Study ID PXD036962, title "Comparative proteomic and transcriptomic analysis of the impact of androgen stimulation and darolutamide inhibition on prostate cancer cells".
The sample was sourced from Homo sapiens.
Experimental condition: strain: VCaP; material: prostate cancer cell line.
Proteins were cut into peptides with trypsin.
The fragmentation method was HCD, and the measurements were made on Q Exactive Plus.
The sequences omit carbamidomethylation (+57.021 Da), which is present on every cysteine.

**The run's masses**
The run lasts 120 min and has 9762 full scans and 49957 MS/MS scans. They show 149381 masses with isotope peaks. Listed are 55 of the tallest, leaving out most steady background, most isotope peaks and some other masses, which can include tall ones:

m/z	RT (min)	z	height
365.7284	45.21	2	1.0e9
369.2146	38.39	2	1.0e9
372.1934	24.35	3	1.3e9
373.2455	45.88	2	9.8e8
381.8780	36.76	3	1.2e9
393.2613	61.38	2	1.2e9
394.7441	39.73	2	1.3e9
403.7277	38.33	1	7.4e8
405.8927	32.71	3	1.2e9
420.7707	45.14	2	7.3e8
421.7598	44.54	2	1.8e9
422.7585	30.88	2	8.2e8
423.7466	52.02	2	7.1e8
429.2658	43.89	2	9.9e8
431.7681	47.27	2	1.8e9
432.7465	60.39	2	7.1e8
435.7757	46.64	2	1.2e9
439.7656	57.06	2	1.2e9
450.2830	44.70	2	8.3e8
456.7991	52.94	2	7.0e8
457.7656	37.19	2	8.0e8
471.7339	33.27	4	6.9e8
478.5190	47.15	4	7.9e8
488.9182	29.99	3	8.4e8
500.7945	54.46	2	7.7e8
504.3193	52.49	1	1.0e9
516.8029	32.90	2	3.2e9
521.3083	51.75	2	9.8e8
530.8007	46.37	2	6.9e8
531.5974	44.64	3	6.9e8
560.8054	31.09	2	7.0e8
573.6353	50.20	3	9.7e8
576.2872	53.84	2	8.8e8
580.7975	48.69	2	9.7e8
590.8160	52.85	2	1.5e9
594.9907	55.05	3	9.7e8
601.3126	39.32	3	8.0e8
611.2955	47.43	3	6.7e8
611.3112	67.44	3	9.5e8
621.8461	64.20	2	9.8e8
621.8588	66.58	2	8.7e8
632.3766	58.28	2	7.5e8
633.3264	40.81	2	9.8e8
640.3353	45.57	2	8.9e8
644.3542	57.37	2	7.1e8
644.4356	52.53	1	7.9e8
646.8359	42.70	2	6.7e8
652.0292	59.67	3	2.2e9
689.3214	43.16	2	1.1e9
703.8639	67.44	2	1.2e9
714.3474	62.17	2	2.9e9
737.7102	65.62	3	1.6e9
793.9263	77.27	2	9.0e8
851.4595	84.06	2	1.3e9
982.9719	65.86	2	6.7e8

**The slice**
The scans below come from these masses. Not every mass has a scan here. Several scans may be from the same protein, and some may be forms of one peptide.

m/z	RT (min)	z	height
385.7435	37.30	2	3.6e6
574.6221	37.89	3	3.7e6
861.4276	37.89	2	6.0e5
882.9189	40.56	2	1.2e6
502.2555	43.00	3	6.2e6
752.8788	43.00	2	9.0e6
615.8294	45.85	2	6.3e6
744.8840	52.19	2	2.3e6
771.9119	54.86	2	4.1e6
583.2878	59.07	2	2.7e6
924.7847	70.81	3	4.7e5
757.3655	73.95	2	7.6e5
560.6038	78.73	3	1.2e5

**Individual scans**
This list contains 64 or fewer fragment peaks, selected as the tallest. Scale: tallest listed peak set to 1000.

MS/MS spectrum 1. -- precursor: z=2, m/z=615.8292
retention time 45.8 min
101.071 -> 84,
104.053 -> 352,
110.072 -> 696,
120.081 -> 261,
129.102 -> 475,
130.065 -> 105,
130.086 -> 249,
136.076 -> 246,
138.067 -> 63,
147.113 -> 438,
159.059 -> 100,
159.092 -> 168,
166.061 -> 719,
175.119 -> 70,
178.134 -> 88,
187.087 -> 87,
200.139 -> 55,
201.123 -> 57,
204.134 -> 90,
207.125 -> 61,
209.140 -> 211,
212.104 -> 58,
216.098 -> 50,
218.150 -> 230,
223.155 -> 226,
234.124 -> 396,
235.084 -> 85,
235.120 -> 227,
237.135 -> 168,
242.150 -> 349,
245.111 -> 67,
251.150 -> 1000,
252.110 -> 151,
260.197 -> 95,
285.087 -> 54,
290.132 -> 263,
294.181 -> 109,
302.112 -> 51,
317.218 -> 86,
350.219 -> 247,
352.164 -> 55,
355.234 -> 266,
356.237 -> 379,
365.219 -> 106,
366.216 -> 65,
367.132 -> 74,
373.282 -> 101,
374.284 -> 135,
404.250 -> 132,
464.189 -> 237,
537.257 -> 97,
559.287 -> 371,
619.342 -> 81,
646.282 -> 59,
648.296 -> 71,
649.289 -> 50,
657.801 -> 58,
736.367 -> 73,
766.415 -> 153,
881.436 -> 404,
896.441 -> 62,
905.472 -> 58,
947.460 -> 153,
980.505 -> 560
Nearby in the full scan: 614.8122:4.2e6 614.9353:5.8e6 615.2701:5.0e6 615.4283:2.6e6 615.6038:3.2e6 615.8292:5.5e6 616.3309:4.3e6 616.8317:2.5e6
First choice: IHVDFSQSVAK
P(correct): 0.99
Explained peaks:
- 147.113: y1+
- 218.150: y2+
- 317.218: y3+
- 404.250: y4+
- 619.342: y6+
- 766.415: y7+
- 881.436: y8+
- 980.505: y9+
- 559.287: y10++
- 251.150: b2+
- 350.219: b3+
- 129.102: y1-H2O+
- 130.086: y1-NH3+
- 200.139: y2-H2O+
- 201.123: y2-NH3+
- 223.155: a2+
- 209.140: internal HV-CO
- 216.098: internal SQ
- 237.135: internal HV
- 352.164: internal HVD
- 101.071: imm(Q)
- 110.072: imm(H)
- 120.081: imm(F)

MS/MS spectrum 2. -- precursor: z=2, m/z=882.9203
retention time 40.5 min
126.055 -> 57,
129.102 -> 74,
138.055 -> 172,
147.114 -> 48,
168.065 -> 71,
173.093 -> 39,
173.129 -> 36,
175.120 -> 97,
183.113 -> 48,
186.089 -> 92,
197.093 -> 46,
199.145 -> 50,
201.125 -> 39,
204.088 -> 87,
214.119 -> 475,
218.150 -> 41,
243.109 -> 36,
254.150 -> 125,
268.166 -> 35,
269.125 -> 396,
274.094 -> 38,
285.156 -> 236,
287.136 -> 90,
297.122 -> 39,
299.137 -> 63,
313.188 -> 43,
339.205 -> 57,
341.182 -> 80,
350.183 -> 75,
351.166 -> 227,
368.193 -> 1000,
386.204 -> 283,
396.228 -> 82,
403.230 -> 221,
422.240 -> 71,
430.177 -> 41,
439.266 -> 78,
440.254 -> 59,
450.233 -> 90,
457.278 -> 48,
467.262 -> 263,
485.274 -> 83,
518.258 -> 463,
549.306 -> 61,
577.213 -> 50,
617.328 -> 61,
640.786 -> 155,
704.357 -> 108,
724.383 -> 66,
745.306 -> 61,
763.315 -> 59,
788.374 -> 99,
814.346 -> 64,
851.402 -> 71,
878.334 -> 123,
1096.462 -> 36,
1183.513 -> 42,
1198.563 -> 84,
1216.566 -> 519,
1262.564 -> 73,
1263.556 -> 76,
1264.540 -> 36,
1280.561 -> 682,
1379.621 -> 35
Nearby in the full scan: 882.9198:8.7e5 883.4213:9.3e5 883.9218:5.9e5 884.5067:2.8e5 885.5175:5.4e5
First choice: VNATVPSNMM[Oxidation]SVN[Deamidated]GQAK
P(correct): 0.85
Not ruled out: VNATVPSNM[Oxidation]MSVN[Deamidated]GQAK [0.10]
Explained peaks under the best match:
- 147.114: y1+
- 218.150: y2+
- 403.230: y4+
- 518.258: y5+
- 617.328: y6+
- 704.357: y7+
- 851.402: y8+
- 1183.513: y11+
- 1280.561: y12+
- 640.786: y12++
- 1379.621: y13+
- 214.119: b2+
- 285.156: b3+
- 386.204: b4+
- 485.274: b5+
- 129.102: y1-H2O+
- 201.125: y2-NH3+
- 1216.566: y12-CH4SO+
- 1262.564: y12-H2O+
- 197.093: b2-NH3+
- 368.193: b4-H2O+
- 467.262: b5-H2O+
- 457.278: a5+
- 173.093: internal AT
- 186.089: internal NA
- 269.125: internal NAT-H2O
- 287.136: internal NAT
- 299.137: internal PSN
- 430.177: internal PSNM
- 577.213: internal PSNMM[Oxidation]

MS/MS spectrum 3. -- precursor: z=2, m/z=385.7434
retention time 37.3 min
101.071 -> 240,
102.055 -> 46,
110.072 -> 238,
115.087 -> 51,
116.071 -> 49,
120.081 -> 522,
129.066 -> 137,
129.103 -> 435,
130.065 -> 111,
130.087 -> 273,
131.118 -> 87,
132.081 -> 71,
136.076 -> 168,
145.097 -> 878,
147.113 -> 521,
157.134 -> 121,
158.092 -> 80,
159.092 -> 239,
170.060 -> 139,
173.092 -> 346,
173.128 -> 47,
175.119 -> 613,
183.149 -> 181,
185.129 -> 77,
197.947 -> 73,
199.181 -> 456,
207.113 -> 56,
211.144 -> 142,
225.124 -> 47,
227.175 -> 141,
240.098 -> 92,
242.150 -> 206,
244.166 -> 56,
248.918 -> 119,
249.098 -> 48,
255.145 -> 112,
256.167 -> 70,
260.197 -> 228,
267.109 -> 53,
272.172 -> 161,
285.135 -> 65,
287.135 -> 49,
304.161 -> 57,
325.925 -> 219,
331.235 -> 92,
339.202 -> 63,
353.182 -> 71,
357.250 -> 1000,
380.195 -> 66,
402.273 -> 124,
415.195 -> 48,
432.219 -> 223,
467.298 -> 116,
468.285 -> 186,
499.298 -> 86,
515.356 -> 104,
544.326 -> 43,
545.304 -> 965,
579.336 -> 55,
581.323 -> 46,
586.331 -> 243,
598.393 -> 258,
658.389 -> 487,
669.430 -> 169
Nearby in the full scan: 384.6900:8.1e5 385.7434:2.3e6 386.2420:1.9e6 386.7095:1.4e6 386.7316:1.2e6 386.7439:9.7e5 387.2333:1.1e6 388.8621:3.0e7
First choice: TALQPLK
P(correct): 0.98
Explained peaks:
- 147.113: y1+
- 260.197: y2+
- 357.250: y3+
- 598.393: y5+
- 669.430: y6+
- 173.092: b2+
- 129.103: y1-H2O+
- 130.087: y1-NH3+
- 467.298: y4-H2O+
- 468.285: y4-NH3+
- 145.097: a2+
- 339.202: internal LQP
- 101.071: imm(Q)

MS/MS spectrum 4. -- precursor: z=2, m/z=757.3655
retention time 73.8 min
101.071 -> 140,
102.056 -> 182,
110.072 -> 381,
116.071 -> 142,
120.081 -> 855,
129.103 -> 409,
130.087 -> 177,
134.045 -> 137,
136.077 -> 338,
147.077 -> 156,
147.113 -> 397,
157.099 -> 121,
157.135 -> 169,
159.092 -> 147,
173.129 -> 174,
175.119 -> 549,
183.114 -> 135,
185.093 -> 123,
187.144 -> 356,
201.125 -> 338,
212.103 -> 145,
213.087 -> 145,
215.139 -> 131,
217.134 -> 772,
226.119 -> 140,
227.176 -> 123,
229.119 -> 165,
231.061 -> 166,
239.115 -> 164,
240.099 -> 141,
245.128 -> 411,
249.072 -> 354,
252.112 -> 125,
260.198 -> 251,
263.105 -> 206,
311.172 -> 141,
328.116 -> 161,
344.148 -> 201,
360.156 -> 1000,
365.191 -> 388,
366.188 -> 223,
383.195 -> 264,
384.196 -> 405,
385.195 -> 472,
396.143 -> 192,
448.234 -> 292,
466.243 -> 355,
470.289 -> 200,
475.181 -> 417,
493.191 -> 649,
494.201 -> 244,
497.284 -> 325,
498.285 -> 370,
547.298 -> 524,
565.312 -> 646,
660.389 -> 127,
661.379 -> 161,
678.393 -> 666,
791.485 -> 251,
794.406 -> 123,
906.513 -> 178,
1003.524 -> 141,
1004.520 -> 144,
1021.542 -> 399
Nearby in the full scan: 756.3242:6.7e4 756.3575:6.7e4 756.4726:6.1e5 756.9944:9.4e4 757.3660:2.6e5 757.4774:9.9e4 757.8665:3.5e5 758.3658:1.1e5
First choice: INHTVILDDPFDD
P(correct): 0.99
Explained peaks:
- 134.045: y1+
- 249.072: y2+
- 396.143: y3+
- 493.191: y4+
- 365.191: b3+
- 466.243: b4+
- 565.312: b5+
- 678.393: b6+
- 791.485: b7+
- 906.513: b8+
- 1021.542: b9+
- 231.061: y2-H2O+
- 475.181: y4-H2O+
- 448.234: b4-H2O+
- 547.298: b5-H2O+
- 660.389: b6-H2O+
- 661.379: b6-NH3+
- 1003.524: b9-H2O+
- 1004.520: b9-NH3+
- 173.129: internal TV-CO
- 183.114: internal TV-H2O
- 185.093: internal DP-CO
- 201.125: internal TV
- 213.087: internal DP
- 217.134: internal PF-CO
- 227.176: internal IL
- 229.119: internal LD
- 239.115: internal HT
- 245.128: internal PF
- 252.112: internal NH
- 263.105: internal FD
- 328.116: internal DDP
- 344.148: internal LDD
- 360.156: internal DPF
- 110.072: imm(H)
- 120.081: imm(F)

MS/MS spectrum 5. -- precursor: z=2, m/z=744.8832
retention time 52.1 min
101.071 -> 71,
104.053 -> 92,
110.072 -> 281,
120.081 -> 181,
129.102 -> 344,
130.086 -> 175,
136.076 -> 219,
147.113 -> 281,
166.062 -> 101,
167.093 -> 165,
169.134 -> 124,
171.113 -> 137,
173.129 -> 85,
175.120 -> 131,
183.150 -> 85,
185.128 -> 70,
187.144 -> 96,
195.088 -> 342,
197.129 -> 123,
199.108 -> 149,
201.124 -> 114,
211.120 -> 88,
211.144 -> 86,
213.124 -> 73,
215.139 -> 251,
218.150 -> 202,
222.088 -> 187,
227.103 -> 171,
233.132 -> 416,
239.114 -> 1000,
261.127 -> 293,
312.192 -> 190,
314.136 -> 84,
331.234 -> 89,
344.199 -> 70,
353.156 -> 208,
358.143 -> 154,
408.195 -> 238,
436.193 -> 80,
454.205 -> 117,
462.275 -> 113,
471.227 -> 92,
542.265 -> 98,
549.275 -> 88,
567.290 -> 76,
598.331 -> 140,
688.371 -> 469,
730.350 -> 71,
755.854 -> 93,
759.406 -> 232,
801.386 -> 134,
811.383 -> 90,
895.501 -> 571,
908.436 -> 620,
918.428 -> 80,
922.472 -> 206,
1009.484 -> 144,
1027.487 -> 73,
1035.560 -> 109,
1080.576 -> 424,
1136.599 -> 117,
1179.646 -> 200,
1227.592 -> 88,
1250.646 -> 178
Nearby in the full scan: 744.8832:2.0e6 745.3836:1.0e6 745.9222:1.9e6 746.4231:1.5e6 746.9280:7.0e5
First choice: THNTLYAPEMLAK
P(correct): 0.99
Explained peaks:
- 147.113: y1+
- 218.150: y2+
- 331.234: y3+
- 462.275: y4+
- 688.371: y6+
- 759.406: y7+
- 922.472: y8+
- 1035.560: y9+
- 1136.599: y10+
- 1250.646: y11+
- 239.114: b2+
- 353.156: b3+
- 454.205: b4+
- 567.290: b5+
- 730.350: b6+
- 801.386: b7+
- 1027.487: b9+
- 129.102: y1-H2O+
- 130.086: y1-NH3+
- 201.124: y2-NH3+
- 436.193: b4-H2O+
- 549.275: b5-H2O+
- 211.120: a2+
- 185.128: internal LA
- 187.144: internal TL-CO
- 197.129: internal TL-H2O
- 199.108: internal PE-CO
- 215.139: internal TL
- 227.103: internal PE
- 358.143: internal PEM
- 471.227: internal PEML
- 542.265: internal PEMLA
- 104.053: imm(M)
- 110.072: imm(H)
- 136.076: imm(Y)

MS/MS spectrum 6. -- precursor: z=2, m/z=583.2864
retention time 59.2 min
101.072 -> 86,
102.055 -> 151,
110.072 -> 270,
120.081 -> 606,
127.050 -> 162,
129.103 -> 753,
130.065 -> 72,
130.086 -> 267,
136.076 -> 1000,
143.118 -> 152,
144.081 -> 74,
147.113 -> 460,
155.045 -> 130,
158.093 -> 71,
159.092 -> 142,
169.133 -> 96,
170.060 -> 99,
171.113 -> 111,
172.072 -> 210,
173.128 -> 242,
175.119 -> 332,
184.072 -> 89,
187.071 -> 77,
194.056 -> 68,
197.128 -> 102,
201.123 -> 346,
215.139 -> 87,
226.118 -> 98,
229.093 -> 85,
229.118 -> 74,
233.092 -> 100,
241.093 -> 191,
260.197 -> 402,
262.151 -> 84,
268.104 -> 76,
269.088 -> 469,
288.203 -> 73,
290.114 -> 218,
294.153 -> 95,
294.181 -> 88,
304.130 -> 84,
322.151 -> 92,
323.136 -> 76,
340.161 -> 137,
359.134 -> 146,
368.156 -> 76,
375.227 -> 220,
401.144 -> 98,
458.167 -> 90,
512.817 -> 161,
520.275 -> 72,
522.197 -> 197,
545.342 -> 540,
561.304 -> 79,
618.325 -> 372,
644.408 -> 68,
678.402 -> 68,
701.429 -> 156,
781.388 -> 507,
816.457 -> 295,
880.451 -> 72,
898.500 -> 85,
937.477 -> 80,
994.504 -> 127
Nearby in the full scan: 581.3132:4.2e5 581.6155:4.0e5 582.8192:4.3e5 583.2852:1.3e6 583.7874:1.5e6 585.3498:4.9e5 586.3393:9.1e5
First choice: GNGGVYGWDLK
P(correct): 0.99
Explained peaks:
- 147.113: y1+
- 260.197: y2+
- 375.227: y3+
- 561.304: y4+
- 618.325: y5+
- 781.388: y6+
- 880.451: y7+
- 937.477: y8+
- 994.504: y9+
- 172.072: b2+
- 229.093: b3+
- 129.103: y1-H2O+
- 130.086: y1-NH3+
- 155.045: b2-NH3+
- 268.104: b4-H2O+
- 269.088: b4-NH3+
- 368.156: b5-NH3+
- 359.134: internal GWD
- 522.197: internal YGWD
- 136.076: imm(Y)
- 159.092: imm(W)

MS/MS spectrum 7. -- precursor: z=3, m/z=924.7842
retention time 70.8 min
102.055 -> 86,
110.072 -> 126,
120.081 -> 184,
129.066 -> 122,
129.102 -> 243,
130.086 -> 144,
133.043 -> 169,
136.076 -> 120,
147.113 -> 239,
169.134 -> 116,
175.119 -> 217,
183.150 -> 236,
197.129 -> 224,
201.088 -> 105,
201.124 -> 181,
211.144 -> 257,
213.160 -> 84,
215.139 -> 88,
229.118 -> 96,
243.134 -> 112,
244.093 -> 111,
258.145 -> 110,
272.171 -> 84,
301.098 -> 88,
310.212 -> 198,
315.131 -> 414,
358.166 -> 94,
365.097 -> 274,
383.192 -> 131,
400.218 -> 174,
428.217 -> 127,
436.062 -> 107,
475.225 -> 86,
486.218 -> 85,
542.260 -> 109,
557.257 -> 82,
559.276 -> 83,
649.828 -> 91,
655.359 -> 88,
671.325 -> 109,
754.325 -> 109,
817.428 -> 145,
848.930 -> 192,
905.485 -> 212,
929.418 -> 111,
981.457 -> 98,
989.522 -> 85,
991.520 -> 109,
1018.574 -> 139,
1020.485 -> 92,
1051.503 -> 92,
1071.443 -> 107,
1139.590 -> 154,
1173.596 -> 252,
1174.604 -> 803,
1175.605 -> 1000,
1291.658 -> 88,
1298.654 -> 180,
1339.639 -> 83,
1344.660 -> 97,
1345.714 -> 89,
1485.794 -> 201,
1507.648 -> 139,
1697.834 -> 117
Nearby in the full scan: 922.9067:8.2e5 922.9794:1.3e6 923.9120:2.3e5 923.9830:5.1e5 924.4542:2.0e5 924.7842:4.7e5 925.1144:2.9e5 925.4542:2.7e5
First choice: AGADIELGCSTPLM[Oxidation]EASQEGHLELVK isolated at M+1
P(correct): 0.90
Explained peaks:
- 147.113: y1+
- 848.930: y15++
- 1051.503: y19++
- 129.066: b2+
- 315.131: b4+
- 428.217: b5+
- 557.257: b6+
- 129.102: y1-H2O+
- 130.086: y1-NH3+
- 400.218: a5+
- 102.055: imm(E)
- 110.072: imm(H)
- 133.043: imm(C(cam))

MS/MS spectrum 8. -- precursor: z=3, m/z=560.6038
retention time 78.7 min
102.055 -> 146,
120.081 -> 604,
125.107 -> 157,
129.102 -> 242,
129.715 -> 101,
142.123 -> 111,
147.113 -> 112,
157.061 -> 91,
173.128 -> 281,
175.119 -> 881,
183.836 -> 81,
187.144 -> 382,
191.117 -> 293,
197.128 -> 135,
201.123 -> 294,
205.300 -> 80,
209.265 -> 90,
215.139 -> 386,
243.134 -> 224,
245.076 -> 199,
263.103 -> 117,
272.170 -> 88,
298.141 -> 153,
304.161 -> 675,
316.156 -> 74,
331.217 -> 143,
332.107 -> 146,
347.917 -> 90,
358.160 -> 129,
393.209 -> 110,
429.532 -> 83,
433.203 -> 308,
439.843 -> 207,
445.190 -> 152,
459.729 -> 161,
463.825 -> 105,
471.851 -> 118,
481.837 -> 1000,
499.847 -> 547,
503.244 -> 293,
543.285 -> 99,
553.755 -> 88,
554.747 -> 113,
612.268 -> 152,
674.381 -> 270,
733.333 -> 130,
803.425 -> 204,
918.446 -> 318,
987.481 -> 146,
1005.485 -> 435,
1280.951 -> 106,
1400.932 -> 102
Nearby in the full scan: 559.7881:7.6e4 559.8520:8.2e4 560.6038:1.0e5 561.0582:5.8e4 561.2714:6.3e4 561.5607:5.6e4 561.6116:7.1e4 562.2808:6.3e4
First choice: TILGNAHD[Dehydrated]NSEELER
P(correct): 0.35
Explained peaks:
- 175.119: y1+
- 304.161: y2+
- 733.333: y13++
- 215.139: b2+
- 918.446: b9+
- 459.729: b9++
- 1005.485: b10+
- 503.244: b10++
- 197.128: b2-H2O+
- 987.481: b10-H2O+
- 187.144: a2+
- 102.055: imm(E)

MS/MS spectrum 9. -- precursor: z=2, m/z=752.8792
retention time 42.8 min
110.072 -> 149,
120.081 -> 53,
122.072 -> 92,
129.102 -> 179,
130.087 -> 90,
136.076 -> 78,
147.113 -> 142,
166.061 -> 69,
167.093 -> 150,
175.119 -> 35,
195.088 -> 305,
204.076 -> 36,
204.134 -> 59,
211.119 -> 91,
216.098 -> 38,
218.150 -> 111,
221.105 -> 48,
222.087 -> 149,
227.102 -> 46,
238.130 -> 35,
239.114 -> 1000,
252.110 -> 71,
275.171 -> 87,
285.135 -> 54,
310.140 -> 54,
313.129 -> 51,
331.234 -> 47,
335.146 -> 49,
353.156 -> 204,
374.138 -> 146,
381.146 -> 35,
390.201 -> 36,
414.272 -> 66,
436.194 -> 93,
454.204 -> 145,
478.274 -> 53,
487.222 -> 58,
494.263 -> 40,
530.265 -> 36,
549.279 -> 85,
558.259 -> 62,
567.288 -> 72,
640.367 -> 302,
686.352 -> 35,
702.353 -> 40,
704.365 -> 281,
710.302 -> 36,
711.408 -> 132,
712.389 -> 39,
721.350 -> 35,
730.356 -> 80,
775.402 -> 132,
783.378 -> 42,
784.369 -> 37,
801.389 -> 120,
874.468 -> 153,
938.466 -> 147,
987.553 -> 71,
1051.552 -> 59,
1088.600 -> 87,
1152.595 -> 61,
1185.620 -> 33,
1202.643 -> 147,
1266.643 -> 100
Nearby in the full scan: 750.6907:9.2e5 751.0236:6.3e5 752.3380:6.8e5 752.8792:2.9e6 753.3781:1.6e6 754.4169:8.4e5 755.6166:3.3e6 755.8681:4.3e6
Compared with scan 5, this peptide measures about 15.99 Da heavier. Shared peaks include scan 5's b3+, b4+, b5+, b6+, b7+, y1+, y2+ and y3+. Shifted by that mass: that scan's y4+ to 478.274, y6+ to 704.365, y7+ to 775.402, y8+ to 938.466, y9+ to 1051.552.
First choice: THNTLYAPEM[Oxidation]LAK
P(correct): 0.99
Explained peaks:
- 147.113: y1+
- 218.150: y2+
- 331.234: y3+
- 478.274: y4+
- 704.365: y6+
- 775.402: y7+
- 938.466: y8+
- 1051.552: y9+
- 1152.595: y10+
- 1266.643: y11+
- 702.353: y12++
- 239.114: b2+
- 353.156: b3+
- 454.204: b4+
- 567.288: b5+
- 730.356: b6+
- 801.389: b7+
- 129.102: y1-H2O+
- 130.087: y1-NH3+
- 414.272: y4-CH4SO+
- 640.367: y6-CH4SO+
- 686.352: y6-H2O+
- 711.408: y7-CH4SO+
- 874.468: y8-CH4SO+
- 987.553: y9-CH4SO+
- 1088.600: y10-CH4SO+
- 1202.643: y11-CH4SO+
- 221.105: b2-H2O+
- 335.146: b3-H2O+
- 436.194: b4-H2O+
- 549.279: b5-H2O+
- 783.378: b7-H2O+
- 784.369: b7-NH3+
- 211.119: a2+
- 216.098: internal NT
- 227.102: internal PE
- 252.110: internal HN
- 374.138: internal PEM[Oxidation]
- 487.222: internal PEM[Oxidation]L
- 558.259: internal PEM[Oxidation]LA
- 110.072: imm(H)
- 136.076: imm(Y)

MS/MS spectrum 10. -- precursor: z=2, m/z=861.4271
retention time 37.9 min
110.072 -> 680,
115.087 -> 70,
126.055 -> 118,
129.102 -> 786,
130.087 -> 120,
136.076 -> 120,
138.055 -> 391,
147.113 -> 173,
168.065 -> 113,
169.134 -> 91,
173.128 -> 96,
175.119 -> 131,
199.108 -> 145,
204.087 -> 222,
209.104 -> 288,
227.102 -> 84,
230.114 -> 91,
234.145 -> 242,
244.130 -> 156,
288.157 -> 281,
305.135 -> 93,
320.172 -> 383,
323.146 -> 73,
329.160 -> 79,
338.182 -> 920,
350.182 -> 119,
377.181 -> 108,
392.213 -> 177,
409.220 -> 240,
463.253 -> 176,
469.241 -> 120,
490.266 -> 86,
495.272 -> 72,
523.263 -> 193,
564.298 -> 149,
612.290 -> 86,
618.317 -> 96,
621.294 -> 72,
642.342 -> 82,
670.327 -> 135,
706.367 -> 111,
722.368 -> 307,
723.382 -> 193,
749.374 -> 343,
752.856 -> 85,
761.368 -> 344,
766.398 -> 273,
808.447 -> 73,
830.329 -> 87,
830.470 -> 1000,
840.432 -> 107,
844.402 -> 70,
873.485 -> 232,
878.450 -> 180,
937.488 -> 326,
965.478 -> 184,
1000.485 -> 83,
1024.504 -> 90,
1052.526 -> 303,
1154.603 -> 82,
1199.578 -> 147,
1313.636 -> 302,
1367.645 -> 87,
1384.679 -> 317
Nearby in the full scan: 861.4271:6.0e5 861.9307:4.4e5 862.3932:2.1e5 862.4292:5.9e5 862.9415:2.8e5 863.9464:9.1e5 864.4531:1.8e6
First choice: SIHANFSSGVGTTAASSK
P(correct): 0.99
Explained peaks:
- 147.113: y1+
- 234.145: y2+
- 392.213: y4+
- 463.253: y5+
- 564.298: y6+
- 722.368: y8+
- 878.450: y10+
- 965.478: y11+
- 1052.526: y12+
- 1199.578: y13+
- 1313.636: y14+
- 1384.679: y15+
- 761.368: y16++
- 338.182: b3+
- 409.220: b4+
- 523.263: b5+
- 670.327: b6+
- 844.402: b8+
- 1000.485: b10+
- 129.102: y1-H2O+
- 130.087: y1-NH3+
- 1367.645: y15-NH3+
- 752.856: y16-NH3++
- 320.172: b3-H2O+
- 621.294: b13-H2O++
- 173.128: a2+
- 209.104: internal HA
- 230.114: internal AAS
- 244.130: internal SGV
- 323.146: internal HAN
- 110.072: imm(H)

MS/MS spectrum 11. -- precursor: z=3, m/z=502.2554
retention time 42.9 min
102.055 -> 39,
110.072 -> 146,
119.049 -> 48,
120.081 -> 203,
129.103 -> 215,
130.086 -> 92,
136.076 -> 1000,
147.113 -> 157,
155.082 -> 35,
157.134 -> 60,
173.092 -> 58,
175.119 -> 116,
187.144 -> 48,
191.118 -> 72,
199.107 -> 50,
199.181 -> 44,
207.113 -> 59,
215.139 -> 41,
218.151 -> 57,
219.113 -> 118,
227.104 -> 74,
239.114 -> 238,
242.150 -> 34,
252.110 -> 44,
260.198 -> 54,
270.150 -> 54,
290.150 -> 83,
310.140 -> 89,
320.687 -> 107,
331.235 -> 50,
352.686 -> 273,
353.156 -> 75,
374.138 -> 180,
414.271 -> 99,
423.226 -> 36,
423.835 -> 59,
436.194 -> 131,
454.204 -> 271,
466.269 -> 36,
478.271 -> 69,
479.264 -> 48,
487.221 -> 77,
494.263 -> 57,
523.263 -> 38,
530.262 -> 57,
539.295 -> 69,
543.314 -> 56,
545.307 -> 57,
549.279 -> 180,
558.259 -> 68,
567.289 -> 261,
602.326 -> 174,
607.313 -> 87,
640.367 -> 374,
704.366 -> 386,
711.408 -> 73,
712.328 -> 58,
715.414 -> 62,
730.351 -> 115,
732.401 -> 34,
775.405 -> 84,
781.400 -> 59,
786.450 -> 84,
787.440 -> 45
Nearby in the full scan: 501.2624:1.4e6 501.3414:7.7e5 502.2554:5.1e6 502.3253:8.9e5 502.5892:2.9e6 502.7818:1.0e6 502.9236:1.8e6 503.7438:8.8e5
The same neutral mass as scan 9, at another charge and at about the same time. The peaks in common include that scan's b5+, b6+, y1+, y2+, y3+, y4+, y6+ and y7+.
First choice: THNTLYAPEM[Oxidation]LAK
P(correct): 0.99
Explained peaks:
- 147.113: y1+
- 218.151: y2+
- 331.235: y3+
- 478.271: y4+
- 607.313: y5+
- 704.366: y6+
- 352.686: y6++
- 775.405: y7+
- 239.114: b2+
- 353.156: b3+
- 454.204: b4+
- 567.289: b5+
- 730.351: b6+
- 129.103: y1-H2O+
- 130.086: y1-NH3+
- 414.271: y4-CH4SO+
- 543.314: y5-CH4SO+
- 640.367: y6-CH4SO+
- 320.687: y6-CH4SO++
- 711.408: y7-CH4SO+
- 436.194: b4-H2O+
- 549.279: b5-H2O+
- 539.295: a5+
- 187.144: internal TL-CO
- 199.107: internal PE-CO
- 215.139: internal TL
- 227.104: internal PE
- 252.110: internal HN
- 374.138: internal PEM[Oxidation]
- 487.221: internal PEM[Oxidation]L
- 558.259: internal PEM[Oxidation]LA
- 102.055: imm(E)
- 110.072: imm(H)
- 136.076: imm(Y)

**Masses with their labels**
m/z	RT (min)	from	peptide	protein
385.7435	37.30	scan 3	TALQPLK	CD276
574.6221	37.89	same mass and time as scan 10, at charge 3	SIHANFSSGVGTTAASSK	ANKHD1
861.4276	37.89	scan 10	SIHANFSSGVGTTAASSK	ANKHD1
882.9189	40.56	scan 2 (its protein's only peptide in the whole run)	VNATVPSNMM[Oxidation]SVN[Deamidated]GQAK (site uncertain)	ACBD3 (rests on one peptide)
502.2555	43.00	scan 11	THNTLYAPEM[Oxidation]LAK	XPO5
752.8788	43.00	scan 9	THNTLYAPEM[Oxidation]LAK	XPO5
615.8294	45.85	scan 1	IHVDFSQSVAK	PPIL4
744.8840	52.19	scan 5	THNTLYAPEMLAK	XPO5
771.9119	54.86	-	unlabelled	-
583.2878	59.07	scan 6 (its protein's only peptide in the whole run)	GNGGVYGWDLK	DPM1 (rests on one peptide)
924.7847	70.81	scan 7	AGADIELGCSTPLM[Oxidation]EASQEGHLELVK isolated at M+1	ANKHD1
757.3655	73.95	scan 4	INHTVILDDPFDD	PPIL4
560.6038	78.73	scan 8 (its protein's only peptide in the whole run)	TILGNAHD[Dehydrated]NSEELER (only a guess)	ANKRD44, if the peptide is right (rests on one peptide)

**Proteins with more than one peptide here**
- Scans 1 and 4: 2 peptides of Peptidyl-prolyl cis-trans isomerase-like 4 (PPIL4, Q8WUA2). These scans cover residues 156-168 and 311-321 of its 492 residues.
- Scans 7 and 10: 2 peptides of Ankyrin repeat and KH domain-containing protein 1 (ANKHD1, Q8IWZ3). These scans cover residues 527-552 and 1787-1804 of its 2542 residues.